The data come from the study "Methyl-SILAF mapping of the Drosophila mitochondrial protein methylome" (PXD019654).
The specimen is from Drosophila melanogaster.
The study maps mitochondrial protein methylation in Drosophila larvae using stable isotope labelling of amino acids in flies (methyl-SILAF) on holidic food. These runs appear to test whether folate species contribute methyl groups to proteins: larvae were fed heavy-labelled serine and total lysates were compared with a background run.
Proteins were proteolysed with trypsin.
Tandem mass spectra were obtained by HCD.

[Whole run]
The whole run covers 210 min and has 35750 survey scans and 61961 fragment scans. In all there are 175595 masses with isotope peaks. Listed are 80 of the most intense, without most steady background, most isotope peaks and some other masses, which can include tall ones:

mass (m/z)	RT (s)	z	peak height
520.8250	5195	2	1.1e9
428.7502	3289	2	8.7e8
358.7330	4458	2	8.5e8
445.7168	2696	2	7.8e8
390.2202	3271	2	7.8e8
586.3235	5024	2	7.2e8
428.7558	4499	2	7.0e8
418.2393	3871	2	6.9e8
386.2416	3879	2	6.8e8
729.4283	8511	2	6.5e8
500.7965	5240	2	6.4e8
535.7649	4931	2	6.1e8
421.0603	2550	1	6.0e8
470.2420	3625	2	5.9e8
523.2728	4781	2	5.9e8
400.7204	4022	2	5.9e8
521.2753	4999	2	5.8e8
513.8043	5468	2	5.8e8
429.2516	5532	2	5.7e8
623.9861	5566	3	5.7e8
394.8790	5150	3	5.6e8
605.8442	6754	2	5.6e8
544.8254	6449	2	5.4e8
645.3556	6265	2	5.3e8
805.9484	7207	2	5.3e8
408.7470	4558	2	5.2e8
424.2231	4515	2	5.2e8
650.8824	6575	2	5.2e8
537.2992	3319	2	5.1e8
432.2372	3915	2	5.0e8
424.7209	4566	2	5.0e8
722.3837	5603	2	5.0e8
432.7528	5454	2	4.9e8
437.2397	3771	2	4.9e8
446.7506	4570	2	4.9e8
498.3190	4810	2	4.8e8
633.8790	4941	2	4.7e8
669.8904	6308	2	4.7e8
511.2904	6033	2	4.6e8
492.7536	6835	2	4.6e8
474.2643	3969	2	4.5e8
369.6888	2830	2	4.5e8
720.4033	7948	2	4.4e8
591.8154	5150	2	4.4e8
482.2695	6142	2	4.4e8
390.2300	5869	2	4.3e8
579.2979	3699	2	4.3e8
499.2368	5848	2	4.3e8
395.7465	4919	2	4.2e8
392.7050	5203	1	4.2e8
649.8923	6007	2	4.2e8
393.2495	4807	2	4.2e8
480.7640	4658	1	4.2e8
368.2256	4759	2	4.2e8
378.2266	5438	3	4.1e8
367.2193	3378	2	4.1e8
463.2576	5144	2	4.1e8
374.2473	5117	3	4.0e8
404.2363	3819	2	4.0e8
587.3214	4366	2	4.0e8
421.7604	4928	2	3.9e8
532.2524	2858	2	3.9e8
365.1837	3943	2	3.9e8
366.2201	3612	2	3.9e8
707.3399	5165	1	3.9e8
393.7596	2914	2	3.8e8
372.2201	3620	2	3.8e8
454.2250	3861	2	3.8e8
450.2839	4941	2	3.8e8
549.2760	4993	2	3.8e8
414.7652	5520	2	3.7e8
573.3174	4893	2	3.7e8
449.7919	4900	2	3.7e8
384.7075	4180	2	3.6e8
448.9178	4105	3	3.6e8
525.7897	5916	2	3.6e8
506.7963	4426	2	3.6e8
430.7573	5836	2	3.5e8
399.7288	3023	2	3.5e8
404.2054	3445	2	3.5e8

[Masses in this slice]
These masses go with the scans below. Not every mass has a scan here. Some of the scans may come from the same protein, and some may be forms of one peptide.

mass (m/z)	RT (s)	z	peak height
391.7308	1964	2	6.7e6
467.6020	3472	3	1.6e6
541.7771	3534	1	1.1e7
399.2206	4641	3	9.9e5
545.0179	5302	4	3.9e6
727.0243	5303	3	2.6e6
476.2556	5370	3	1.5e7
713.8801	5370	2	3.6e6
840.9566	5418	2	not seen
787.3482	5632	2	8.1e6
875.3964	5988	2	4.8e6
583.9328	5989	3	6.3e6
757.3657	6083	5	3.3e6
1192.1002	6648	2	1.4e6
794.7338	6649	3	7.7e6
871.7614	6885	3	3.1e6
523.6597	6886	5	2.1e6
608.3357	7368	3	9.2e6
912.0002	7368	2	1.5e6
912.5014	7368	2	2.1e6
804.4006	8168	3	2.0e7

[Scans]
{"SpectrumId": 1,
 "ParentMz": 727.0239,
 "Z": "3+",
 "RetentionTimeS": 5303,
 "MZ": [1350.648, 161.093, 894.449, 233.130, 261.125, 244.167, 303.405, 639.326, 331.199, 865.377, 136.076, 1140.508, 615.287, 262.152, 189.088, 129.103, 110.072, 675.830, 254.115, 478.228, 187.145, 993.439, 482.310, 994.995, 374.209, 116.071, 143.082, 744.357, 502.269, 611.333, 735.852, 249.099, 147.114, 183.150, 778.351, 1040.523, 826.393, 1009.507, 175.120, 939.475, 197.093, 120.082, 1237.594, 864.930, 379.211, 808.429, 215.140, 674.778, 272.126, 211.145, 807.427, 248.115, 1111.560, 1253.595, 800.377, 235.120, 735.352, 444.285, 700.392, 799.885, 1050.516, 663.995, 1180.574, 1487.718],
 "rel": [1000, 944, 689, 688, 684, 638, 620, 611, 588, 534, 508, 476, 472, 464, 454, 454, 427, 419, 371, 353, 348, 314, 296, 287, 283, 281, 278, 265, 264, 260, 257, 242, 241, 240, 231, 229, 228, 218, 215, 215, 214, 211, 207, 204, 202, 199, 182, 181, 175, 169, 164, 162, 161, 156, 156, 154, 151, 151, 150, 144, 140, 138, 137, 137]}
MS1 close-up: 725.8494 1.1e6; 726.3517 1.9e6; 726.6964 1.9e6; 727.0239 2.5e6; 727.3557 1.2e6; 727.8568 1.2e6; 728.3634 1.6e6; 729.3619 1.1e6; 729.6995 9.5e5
Fragment matches:
175.12,y1 +R
262.15,y2 +S
478.23,y4 +SE
615.29,y5 +H
778.35,y6 +Y
865.38,y7 +S
993.44,y8 +Q
1140.51,y9 +F
1253.60,y10 +I
1350.65,y11 +P
675.83,y11²⁺
1487.72,y12 +H
744.36,y12²⁺
864.93,y14²⁺ +LQ
995.00,y16²⁺ +PY
189.09,b2 +TS
735.35,y12-H2O²⁺
735.85,y12-NH3²⁺
161.09,a2
183.15,internal-PI-CO
211.15,internal-PI
233.13,internal-PY-CO
235.12,internal-HP
261.13,internal-PY
374.21,internal-PYL
379.21,internal-LQH
502.27,internal-PYLQ
639.33,internal-PYLQH
110.07,imm H
120.08,imm F
136.08,imm Y
Peptide call: TSPYLQHPIFQSYHSESR selected as M+2 (confidence 99%)

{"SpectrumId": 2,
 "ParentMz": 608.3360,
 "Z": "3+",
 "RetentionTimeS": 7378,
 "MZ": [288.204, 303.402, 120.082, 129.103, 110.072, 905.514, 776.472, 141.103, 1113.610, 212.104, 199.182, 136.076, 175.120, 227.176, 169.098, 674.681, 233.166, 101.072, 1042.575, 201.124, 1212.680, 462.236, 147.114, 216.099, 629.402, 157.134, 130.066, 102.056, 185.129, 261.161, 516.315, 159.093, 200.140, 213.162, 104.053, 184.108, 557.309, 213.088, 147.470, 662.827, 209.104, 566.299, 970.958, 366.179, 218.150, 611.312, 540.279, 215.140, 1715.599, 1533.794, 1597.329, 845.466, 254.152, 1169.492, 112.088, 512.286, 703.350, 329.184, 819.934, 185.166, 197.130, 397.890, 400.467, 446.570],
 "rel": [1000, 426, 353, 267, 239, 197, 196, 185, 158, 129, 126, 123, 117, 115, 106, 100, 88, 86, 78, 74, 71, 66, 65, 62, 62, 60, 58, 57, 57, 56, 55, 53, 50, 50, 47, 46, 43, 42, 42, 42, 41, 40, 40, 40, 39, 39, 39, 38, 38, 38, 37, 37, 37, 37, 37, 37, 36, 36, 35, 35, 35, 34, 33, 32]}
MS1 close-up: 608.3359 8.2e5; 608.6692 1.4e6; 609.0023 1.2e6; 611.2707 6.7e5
Fragment matches:
175.12,y1 +R
288.20,y2 +I
516.32,y4 +LD
629.40,y5 +I
776.47,y6 +F
905.51,y7 +E
1042.58,y8 +H
1113.61,y9 +A
557.31,y9²⁺
1212.68,y10 +V
169.10,b2 +AP
611.31,b6
141.10,a2
184.11,internal-PN-CO
185.17,internal-LV-CO
199.18,internal-IL-CO
209.10,internal-AH
212.10,internal-PN
213.16,internal-LV
216.10,internal-SQ
227.18,internal-IL
233.17,internal-FI-CO
261.16,internal-FI
329.18,internal-SQL
540.28,internal-PNSQL
101.07,imm Q
102.06,imm E
110.07,imm H
112.09,imm R-NH3
120.08,imm F
Peptide call: APNSQLVAHEFILDIR (confidence 99%)

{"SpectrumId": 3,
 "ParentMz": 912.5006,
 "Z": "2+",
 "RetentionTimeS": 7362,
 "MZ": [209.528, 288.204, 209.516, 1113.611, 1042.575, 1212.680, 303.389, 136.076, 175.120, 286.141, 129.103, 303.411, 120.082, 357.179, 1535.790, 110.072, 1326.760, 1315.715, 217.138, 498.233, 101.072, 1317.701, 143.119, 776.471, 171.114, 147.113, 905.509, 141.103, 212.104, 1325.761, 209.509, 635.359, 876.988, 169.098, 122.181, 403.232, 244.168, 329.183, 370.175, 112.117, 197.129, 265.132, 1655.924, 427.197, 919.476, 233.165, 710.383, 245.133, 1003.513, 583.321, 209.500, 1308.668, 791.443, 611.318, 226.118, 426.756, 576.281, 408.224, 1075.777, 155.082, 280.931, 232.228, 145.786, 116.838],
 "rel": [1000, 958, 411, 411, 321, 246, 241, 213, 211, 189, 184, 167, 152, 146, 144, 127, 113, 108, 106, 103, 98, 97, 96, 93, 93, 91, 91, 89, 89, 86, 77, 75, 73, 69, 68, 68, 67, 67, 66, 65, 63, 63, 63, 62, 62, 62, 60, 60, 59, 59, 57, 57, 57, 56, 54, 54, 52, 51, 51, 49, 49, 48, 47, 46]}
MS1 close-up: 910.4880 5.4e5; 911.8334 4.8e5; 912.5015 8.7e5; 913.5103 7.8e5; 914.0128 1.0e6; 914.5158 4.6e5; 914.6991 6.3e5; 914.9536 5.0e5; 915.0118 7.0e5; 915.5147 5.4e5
Fragment matches:
175.12,y1 +R
288.20,y2 +I
403.23,y3 +D
776.47,y6 +FIL
905.51,y7 +E
1042.58,y8 +H
1113.61,y9 +A
1212.68,y10 +V
1325.76,y11 +L
169.10,b2 +AP
370.18,b4 +NS
498.23,b5 +Q
611.32,b6 +L
710.38,b7 +V
1535.79,b14
265.13,b3-H2O
141.10,a2
583.32,a6
143.12,internal-VA-CO
171.11,internal-VA
212.10,internal-PN
329.18,internal-SQL
427.20,internal-PNSQ
101.07,imm Q
110.07,imm H
120.08,imm F
1326.76,y11+i
Peptide call: APNSQLVAHEFILDIR selected as M+1 (confidence 99%)

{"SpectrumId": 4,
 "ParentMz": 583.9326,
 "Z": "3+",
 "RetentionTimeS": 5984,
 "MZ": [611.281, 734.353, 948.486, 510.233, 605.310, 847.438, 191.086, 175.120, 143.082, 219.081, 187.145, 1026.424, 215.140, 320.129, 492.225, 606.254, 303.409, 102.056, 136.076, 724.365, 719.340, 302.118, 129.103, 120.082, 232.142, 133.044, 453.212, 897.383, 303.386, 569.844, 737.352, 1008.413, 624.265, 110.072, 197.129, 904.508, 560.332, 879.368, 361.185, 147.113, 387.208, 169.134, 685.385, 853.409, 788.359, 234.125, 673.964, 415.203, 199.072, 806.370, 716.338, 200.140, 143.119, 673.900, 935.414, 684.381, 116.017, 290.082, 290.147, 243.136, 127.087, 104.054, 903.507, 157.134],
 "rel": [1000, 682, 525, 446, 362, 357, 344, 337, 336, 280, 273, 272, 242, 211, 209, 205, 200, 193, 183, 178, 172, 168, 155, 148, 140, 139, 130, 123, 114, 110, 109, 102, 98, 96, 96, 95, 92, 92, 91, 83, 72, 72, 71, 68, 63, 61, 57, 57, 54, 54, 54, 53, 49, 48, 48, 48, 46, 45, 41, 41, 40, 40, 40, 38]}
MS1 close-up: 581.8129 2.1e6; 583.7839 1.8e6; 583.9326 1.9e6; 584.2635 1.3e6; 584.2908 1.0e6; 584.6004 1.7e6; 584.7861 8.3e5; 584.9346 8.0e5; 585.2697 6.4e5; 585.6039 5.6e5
Fragment matches:
175.12,y1 +R
290.15,y2 +D
453.21,y3 +Y
510.23,y4 +G
611.28,y5 +T
724.37,y6 +I
853.41,y7 +E
243.14,b2 +EL
624.27,b5 +EHD
737.35,b6 +L
897.38,b7 +C(cam)
1026.42,b8 +E
492.23,y4-H2O
606.25,b5-H2O
719.34,b6-H2O
879.37,b7-H2O
1008.41,b8-H2O
102.06,a1
215.14,a2
290.08,internal-C(cam)E
110.07,imm H
133.04,imm C(cam)
136.08,imm Y
Peptide call: ELEHDLC(cam)EITGYDR (confidence 99%)
Likely interfering peptide: SMTIEIMEGR (2+), giving b2 219.08, y2 232.14, b3 320.13, y3 361.19, y5 605.31, y6 734.35, y7 847.44, y8 948.49

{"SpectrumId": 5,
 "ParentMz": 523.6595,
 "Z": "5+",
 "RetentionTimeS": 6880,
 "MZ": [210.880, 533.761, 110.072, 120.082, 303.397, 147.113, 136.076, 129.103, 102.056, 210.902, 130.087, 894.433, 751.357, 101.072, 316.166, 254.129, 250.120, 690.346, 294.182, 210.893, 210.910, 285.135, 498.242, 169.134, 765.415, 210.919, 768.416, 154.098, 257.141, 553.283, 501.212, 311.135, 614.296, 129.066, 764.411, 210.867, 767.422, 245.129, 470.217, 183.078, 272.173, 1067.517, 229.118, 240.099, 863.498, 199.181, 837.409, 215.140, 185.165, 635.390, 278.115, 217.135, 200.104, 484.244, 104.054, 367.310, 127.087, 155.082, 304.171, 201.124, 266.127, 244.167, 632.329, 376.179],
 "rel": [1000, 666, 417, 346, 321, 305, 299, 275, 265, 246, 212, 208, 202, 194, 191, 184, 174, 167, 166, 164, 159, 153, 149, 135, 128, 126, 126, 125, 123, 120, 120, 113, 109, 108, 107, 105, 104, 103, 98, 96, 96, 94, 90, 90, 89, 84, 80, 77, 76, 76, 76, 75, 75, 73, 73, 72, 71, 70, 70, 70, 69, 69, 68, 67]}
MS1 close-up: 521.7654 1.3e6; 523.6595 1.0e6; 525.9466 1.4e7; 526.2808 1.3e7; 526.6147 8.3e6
Fragment matches:
147.11,y1 +K
294.18,y2 +F
553.28,y4 +QM
690.35,y5 +H
837.41,y6 +F
894.43,y7 +G
285.14,b2 +HF
501.21,b4 +TD
614.30,b5 +I
751.36,b6 +H
376.18,b6²⁺
498.24,b8²⁺ +PF
533.76,b9²⁺ +A
129.10,y1-H2O
130.09,y1-NH3
257.14,a2
316.17,internal-PFA
470.22,internal-QGFH
101.07,imm Q
102.06,imm E
104.05,imm M
110.07,imm H
120.08,imm F
Peptide call: HFTDIHPFAPVEQAQGFHQMFK selected as M+2 (confidence 98%)

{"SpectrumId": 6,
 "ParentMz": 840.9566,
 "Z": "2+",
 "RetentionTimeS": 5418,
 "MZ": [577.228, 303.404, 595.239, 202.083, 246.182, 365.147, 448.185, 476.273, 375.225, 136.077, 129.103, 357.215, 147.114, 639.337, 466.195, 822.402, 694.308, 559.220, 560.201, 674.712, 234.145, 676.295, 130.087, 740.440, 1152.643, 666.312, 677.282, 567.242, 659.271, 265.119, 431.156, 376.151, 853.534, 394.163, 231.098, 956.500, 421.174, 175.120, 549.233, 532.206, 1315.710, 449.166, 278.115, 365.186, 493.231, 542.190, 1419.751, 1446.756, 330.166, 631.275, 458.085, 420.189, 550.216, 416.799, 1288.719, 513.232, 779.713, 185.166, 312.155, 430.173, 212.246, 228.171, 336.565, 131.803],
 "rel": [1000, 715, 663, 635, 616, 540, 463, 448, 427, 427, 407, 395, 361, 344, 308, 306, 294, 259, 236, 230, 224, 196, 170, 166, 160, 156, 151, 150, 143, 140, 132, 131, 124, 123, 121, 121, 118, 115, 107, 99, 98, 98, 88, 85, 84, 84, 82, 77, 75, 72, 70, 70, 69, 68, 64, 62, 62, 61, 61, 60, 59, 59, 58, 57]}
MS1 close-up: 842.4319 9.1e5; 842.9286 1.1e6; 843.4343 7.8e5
Fragment matches:
147.11,y1 +K
234.15,y2 +S
365.19,y3 +M
740.44,b7
853.53,b8 +L
1152.64,b11 +NAN
1315.71,b12 +Y
1446.76,b13 +M
129.10,y1-H2O
130.09,y1-NH3
136.08,imm Y
Peptide call: RATQVAILNANYMSK selected as M+1 (confidence 80%)

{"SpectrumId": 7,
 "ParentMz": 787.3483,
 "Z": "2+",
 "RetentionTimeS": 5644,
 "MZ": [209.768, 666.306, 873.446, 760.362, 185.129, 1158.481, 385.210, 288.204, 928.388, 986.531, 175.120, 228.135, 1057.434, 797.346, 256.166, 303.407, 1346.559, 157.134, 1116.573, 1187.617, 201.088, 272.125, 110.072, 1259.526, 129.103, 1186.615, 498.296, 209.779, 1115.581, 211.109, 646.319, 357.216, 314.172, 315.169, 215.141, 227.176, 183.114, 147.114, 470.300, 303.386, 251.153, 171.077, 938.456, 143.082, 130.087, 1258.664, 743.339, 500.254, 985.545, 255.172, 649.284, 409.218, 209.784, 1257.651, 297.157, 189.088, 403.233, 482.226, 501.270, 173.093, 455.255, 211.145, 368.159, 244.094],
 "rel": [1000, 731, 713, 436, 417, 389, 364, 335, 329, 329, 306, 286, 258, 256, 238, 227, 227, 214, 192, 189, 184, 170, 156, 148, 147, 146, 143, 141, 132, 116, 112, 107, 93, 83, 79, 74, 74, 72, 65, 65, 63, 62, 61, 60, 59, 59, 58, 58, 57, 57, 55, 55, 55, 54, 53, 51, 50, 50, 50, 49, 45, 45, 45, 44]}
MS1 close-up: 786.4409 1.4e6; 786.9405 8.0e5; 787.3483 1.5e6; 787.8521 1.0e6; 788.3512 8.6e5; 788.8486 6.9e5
Fragment matches:
175.12,y1 +R
409.22,y3 +SF
666.31,y5 +PC(cam)
797.35,y6 +M
928.39,y7 +M
1057.43,y8 +E
1158.48,y9 +T
1259.53,y10 +T
1346.56,y11 +S
228.14,b2 +LN
315.17,b3 +S
649.28,y5-NH3
211.11,b2-NH3
297.16,b3-H2O
Peptide call: LNSTTEMMPC(cam)SFR (confidence 99%)

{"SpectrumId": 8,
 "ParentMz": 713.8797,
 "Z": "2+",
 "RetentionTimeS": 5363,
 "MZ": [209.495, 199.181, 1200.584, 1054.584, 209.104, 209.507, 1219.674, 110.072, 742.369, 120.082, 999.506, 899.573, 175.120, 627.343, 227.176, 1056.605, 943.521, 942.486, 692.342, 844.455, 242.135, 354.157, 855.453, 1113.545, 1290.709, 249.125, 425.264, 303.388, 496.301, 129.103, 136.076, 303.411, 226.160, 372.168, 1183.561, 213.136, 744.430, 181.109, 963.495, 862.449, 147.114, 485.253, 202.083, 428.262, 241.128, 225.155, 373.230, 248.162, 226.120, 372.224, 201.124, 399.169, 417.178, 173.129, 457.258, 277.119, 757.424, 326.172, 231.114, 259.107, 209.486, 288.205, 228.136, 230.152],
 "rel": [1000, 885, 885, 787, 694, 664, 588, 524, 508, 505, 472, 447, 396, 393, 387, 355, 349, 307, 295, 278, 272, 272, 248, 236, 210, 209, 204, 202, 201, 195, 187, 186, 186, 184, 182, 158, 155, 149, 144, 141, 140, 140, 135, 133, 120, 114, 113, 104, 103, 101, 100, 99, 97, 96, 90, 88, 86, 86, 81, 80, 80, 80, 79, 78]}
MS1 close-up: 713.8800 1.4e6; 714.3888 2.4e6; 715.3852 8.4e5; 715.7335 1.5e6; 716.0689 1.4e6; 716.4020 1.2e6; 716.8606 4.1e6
Fragment matches:
175.12,y1 +R
288.21,y2 +L
425.26,y3 +H
496.30,y4 +A
627.34,y5 +M
742.37,y6 +D
855.45,y7 +I
942.49,y8 +S
999.51,y9 +G
1113.55,y10 +N
1200.58,y11 +S
227.18,b2 +IL
1183.56,y11-NH3
199.18,a2
259.11,internal-SNG
110.07,imm H
Peptide call: ILSNGSIDMAHLR (confidence 99%)

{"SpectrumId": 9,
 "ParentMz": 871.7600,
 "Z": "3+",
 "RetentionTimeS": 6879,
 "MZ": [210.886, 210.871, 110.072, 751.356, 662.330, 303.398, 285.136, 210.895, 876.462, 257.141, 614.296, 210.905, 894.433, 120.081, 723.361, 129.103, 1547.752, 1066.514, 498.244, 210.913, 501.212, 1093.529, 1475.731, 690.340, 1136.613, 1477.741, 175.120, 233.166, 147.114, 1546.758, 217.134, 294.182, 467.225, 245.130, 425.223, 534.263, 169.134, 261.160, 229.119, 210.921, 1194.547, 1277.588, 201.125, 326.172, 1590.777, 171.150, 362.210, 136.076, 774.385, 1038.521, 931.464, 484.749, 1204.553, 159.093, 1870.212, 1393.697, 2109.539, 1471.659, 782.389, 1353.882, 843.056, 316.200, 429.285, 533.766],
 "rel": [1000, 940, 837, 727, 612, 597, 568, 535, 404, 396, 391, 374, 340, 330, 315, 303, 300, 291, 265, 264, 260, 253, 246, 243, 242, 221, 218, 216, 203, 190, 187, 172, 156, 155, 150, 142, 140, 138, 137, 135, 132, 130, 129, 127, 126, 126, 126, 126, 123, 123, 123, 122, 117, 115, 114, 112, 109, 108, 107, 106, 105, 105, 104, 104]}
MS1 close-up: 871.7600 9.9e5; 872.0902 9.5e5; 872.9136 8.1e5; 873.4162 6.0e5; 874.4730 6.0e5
Fragment matches:
147.11,y1 +K
294.18,y2 +F
425.22,y3 +M
690.34,y5 +HQ
894.43,y7 +GF
1093.53,y9 +AQ
1546.76,y13
931.46,y16²⁺ +PFA
285.14,b2 +HF
501.21,b4 +TD
614.30,b5 +I
751.36,b6 +H
498.24,b8²⁺ +PF
1066.51,b9 +A
533.77,b9²⁺
1590.78,b14
129.10,y1-H2O
1204.55,y10-NH3
257.14,a2
723.36,a6
1038.52,a9
326.17,internal-PVE
467.23,internal-TDIH
110.07,imm H
120.08,imm F
534.26,b9²⁺+i
1547.75,y13+i
Peptide call: HFTDIHPFAPVEQAQGFHQMFK selected as M+1 (confidence 99%)

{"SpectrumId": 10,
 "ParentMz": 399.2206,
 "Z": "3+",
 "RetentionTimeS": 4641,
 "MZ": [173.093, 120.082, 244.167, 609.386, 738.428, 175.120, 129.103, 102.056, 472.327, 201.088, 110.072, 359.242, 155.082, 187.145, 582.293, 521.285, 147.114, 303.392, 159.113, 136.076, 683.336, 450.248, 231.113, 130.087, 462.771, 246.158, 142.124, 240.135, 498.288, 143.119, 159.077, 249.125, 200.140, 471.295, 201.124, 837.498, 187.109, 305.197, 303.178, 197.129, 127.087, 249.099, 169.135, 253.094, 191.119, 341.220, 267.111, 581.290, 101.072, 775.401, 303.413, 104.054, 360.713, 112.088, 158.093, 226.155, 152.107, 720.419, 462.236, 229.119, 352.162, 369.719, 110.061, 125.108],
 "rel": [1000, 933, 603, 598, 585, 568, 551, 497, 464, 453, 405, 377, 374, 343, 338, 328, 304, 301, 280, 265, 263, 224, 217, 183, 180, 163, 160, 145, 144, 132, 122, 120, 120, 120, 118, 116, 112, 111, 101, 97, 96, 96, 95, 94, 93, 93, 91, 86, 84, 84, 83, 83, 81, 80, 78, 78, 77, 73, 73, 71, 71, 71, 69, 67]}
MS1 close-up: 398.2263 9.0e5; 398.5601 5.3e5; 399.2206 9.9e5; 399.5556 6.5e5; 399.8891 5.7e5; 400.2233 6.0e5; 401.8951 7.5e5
Fragment matches:
175.12,y1 +R
246.16,y2 +A
359.24,y3 +L
472.33,y4 +I
609.39,y5 +H
305.20,y5²⁺
738.43,y6 +E
369.72,y6²⁺
837.50,y7 +V
462.77,y8²⁺ +S
498.29,y9²⁺ +A
201.09,b2 +AE
158.09,y1-NH3
720.42,y6-H2O
360.71,y6-H2O²⁺
173.09,a2
102.06,imm E
110.07,imm H
112.09,imm R-NH3
Peptide call: AEASVEHILAR (confidence 99%)

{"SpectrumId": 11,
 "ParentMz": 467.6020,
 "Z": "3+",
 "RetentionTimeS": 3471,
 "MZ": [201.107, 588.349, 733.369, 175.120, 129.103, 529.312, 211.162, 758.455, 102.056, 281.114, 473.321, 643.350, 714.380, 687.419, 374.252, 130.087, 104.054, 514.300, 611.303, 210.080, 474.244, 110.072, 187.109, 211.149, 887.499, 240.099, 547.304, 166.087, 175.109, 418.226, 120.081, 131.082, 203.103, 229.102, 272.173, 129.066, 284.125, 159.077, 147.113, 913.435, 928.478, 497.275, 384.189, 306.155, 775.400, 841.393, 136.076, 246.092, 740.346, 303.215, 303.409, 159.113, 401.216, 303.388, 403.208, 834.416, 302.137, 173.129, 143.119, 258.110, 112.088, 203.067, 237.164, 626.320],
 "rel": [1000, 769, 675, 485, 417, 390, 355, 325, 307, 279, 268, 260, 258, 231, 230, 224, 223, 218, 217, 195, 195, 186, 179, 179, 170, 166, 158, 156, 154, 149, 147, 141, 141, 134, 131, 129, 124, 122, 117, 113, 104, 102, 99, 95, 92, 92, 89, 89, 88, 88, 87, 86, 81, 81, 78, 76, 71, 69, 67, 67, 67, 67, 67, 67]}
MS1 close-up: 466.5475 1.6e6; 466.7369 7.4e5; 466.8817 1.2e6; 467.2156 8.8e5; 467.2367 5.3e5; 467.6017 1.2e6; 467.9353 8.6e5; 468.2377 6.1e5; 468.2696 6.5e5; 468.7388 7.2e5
Fragment matches:
175.12,y1 +R
303.22,y2 +K
374.25,y3 +A
473.32,y4 +V
237.16,y4²⁺
588.35,y5 +D
687.42,y6 +V
758.46,y7 +A
887.50,y8 +E
401.22,b4
514.30,b5 +I
643.35,b6 +E
714.38,b7 +A
928.48,b9 +VD
384.19,b4-NH3
497.28,b5-NH3
626.32,b6-NH3
102.06,imm E
112.09,imm R-NH3
Peptide call: KSANIEAVDVAKR (confidence 99%)

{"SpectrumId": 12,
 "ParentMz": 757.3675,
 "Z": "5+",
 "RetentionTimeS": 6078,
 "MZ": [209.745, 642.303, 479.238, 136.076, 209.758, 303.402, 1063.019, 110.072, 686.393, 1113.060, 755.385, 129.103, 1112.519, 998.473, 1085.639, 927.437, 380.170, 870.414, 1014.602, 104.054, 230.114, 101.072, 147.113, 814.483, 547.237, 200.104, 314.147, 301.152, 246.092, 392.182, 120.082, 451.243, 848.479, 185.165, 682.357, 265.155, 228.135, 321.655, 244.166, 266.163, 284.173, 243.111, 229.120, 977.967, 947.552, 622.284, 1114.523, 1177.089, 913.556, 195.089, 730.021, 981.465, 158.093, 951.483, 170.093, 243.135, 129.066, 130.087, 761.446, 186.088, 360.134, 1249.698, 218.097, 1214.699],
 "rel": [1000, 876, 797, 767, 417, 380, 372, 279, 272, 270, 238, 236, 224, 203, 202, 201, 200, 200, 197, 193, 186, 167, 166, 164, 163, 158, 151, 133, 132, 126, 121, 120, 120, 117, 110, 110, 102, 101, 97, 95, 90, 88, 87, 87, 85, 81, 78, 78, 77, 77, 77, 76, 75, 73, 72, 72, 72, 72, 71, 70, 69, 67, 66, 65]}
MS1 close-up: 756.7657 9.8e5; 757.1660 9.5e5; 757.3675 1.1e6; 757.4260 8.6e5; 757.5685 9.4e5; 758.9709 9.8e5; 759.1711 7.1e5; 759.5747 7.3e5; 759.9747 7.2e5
Fragment matches:
147.11,y1 +K
284.17,y2 +H
761.45,y6
848.48,y7 +S
947.55,y8 +V
977.97,y17²⁺
1063.02,y19²⁺ +GL
195.09,b2 +HG
380.17,b4 +GQ
479.24,b5 +V
642.30,b6 +Y
321.66,b6²⁺
755.39,b7 +L
870.41,b8 +D
927.44,b9 +G
998.47,b10 +A
1112.52,b11 +N
622.28,b12²⁺ +M
129.10,y1-H2O
130.09,y1-NH3
266.16,y2-H2O
451.24,a5
129.07,internal-GA
158.09,internal-GQ-CO
186.09,internal-GQ
200.10,internal-AQ
218.10,internal-NM-CO
228.14,internal-QV
229.12,internal-LD
243.11,internal-GGQ
246.09,internal-NM
314.15,internal-NAQ
360.13,internal-NMN
392.18,internal-YLD
101.07,imm Q
104.05,imm M
110.07,imm H
136.08,imm Y
Peptide call: HGGQVYLDGANMNAQVGLC(cam)RPGDYGSDVSHLNLHK selected as M+3 (confidence 95%)

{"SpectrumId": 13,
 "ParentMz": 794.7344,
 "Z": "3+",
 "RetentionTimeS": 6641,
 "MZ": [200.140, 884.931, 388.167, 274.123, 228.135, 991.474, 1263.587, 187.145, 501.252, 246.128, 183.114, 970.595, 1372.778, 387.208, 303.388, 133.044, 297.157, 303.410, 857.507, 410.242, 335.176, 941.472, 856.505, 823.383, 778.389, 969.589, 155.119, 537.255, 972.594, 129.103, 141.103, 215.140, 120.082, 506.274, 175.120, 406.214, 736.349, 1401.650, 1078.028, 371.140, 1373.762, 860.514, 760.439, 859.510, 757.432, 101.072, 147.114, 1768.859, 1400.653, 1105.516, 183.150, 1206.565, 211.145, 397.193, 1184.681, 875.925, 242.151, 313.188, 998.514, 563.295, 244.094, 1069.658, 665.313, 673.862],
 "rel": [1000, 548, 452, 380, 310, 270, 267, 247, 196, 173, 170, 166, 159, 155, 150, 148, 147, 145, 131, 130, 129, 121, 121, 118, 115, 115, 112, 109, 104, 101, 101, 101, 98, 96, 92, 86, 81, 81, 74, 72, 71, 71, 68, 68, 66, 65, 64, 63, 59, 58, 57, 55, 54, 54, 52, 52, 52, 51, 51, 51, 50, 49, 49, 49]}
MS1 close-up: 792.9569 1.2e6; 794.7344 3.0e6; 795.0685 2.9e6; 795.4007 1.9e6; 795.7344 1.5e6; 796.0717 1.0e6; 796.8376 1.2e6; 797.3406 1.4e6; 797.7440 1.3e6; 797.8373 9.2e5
Fragment matches:
147.11,y1 +K
335.18,y3 +GM
406.21,y4 +A
537.26,y5 +M
665.31,y6 +Q
736.35,y7 +A
823.38,y8 +S
991.47,y10 +PA
1105.52,y11 +N
1206.57,y12 +T
1263.59,y13 +G
1400.65,y14 +H
1768.86,y18
884.93,y18²⁺
941.47,y19²⁺ +I
1078.03,y21²⁺ +C(cam)L
228.14,b2 +NI
388.17,b3 +C(cam)
501.25,b4 +L
129.10,y1-H2O
875.93,y18-H2O²⁺
371.14,b3-NH3
200.14,a2
183.15,internal-IP-CO
211.15,internal-IP
246.13,internal-IC(cam)-CO
274.12,internal-IC(cam)
387.21,internal-IC(cam)L
506.27,internal-PISAH
563.30,internal-PISAHG
101.07,imm Q
133.04,imm C(cam)
1401.65,y14+i
Peptide call: NIC(cam)LIPISAHGTNPASAQMAGMK (confidence 99%)

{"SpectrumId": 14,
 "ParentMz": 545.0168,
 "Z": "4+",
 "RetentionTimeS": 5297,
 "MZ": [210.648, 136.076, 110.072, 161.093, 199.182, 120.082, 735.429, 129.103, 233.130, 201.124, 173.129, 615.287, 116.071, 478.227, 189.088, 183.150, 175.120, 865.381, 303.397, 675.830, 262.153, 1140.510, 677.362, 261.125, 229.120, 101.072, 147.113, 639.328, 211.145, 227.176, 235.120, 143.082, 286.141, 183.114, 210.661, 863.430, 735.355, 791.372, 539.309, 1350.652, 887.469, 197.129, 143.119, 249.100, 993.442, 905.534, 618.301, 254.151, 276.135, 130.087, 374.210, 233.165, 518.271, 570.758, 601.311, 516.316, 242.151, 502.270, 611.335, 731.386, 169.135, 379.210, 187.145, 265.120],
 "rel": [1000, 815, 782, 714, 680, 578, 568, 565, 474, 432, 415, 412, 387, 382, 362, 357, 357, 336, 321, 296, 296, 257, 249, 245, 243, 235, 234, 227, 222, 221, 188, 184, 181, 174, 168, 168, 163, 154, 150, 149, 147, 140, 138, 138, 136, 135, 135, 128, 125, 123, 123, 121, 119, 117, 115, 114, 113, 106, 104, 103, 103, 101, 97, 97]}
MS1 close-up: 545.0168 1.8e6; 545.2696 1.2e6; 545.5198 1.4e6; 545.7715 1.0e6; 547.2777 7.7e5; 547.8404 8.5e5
Fragment matches:
175.12,y1 +R
262.15,y2 +S
478.23,y4 +SE
615.29,y5 +H
865.38,y7 +SY
993.44,y8 +Q
1140.51,y9 +F
570.76,y9²⁺
1350.65,y11 +PI
675.83,y11²⁺
189.09,b2 +TS
286.14,b3 +P
618.30,y10-H2O²⁺
735.36,y12-H2O²⁺
161.09,a2
374.21,internal-PYL
379.21,internal-LQH
502.27,internal-PYLQ
639.33,internal-PYLQH
101.07,imm Q
110.07,imm H
120.08,imm F
136.08,imm Y
Peptide call: TSPYLQHPIFQSYHSESR (confidence 99%)

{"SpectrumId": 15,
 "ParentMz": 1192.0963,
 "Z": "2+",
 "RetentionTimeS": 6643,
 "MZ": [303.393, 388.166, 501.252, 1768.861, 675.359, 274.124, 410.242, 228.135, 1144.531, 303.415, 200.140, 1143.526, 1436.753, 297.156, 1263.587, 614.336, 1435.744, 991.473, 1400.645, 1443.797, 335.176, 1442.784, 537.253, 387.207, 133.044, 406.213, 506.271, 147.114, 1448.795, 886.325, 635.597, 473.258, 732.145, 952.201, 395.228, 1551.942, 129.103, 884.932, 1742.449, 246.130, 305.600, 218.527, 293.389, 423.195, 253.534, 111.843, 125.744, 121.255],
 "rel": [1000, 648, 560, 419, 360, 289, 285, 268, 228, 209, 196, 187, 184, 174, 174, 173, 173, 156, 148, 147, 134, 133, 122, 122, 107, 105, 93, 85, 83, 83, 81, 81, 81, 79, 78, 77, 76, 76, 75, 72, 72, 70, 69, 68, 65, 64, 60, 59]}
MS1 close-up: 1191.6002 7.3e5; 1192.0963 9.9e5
Fragment matches:
147.11,y1 +K
335.18,y3 +GM
406.21,y4 +A
537.25,y5 +M
991.47,y10
1263.59,y13 +GTN
1400.65,y14 +H
1768.86,y18
884.93,y18²⁺
228.14,b2 +NI
388.17,b3 +C(cam)
501.25,b4 +L
614.34,b5 +I
129.10,y1-H2O
200.14,a2
473.26,a4
387.21,internal-IC(cam)L
506.27,internal-PISAH
133.04,imm C(cam)
Peptide call: NIC(cam)LIPISAHGTNPASAQMAGMK selected as M+1 (confidence 99%)

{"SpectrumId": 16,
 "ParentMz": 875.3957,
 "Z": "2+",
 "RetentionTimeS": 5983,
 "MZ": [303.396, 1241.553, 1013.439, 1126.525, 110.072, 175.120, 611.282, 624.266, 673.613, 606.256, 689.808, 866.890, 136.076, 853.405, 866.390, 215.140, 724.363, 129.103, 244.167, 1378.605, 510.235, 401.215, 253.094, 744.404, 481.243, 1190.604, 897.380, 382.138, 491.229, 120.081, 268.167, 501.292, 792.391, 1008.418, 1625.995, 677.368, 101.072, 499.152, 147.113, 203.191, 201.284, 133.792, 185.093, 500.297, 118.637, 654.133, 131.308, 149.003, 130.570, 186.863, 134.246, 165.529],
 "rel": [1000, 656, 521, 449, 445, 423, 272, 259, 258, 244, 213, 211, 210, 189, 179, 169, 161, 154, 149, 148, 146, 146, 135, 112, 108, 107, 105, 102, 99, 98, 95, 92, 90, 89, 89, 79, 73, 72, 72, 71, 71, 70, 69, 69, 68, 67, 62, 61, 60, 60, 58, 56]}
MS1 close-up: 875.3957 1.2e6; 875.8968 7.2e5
The same neutral mass as scan 4, at another charge and at about the same time. Shared peaks include that scan's b5, b7, y1, y4, y5, y6 and y7.
Fragment matches:
175.12,y1 +R
510.24,y4 +GYD
611.28,y5 +T
724.36,y6 +I
853.41,y7 +E
1013.44,y8 +C(cam)
1126.53,y9 +L
1241.55,y10 +D
1378.61,y11 +H
689.81,y11²⁺
624.27,b5
897.38,b7 +LC(cam)
491.23,b4-H2O
606.26,b5-H2O
1008.42,b8-H2O
215.14,a2
866.39,p-H2O²⁺
866.89,p-NH3²⁺
253.09,internal-HD
382.14,internal-EHD
110.07,imm H
136.08,imm Y
Peptide call: ELEHDLC(cam)EITGYDR (confidence 99%)

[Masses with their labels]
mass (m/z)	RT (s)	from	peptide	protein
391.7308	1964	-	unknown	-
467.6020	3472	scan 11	KSANIEAVDVAKR	Gldc
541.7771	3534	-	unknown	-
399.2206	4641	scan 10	AEASVEHILAR	Gldc
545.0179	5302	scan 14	TSPYLQHPIFQSYHSESR	Gldc
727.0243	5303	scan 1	TSPYLQHPIFQSYHSESR selected as M+2	Gldc
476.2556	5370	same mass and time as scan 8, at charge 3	ILSNGSIDMAHLR	Gldc
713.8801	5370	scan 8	ILSNGSIDMAHLR	Gldc
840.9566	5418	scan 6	RATQVAILNANYMSK selected as M+1 (uncertain)	Gldc, if the peptide is right
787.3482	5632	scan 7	LNSTTEMMPC(cam)SFR	Gldc
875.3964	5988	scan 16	ELEHDLC(cam)EITGYDR	Gldc
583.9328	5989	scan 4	ELEHDLC(cam)EITGYDR	Gldc
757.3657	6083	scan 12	HGGQVYLDGANMNAQVGLC(cam)RPGDYGSDVSHLNLHK selected as M+3	Gldc
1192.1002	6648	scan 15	NIC(cam)LIPISAHGTNPASAQMAGMK selected as M+1	Gldc
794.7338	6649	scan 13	NIC(cam)LIPISAHGTNPASAQMAGMK	Gldc
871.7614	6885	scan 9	HFTDIHPFAPVEQAQGFHQMFK selected as M+1	Gldc
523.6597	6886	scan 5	HFTDIHPFAPVEQAQGFHQMFK selected as M+2	Gldc
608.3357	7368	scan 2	APNSQLVAHEFILDIR	Gldc
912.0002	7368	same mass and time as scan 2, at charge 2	APNSQLVAHEFILDIR	Gldc
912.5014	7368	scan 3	APNSQLVAHEFILDIR selected as M+1	Gldc
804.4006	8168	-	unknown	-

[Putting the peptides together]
- Scans 1, 2, 3, 4, 5, 7, 8, 9, 10, 11, 12, 13, 14, 15 and 16: 10 peptides of Glycine cleavage system P protein (Gldc, Q9VH09). These scans cover residues 466-476, 492-509, 538-586, 618-640, 646-658, 696-730, 829-844 and 848-860 of its 985 residues. Scan 6 may belong here too.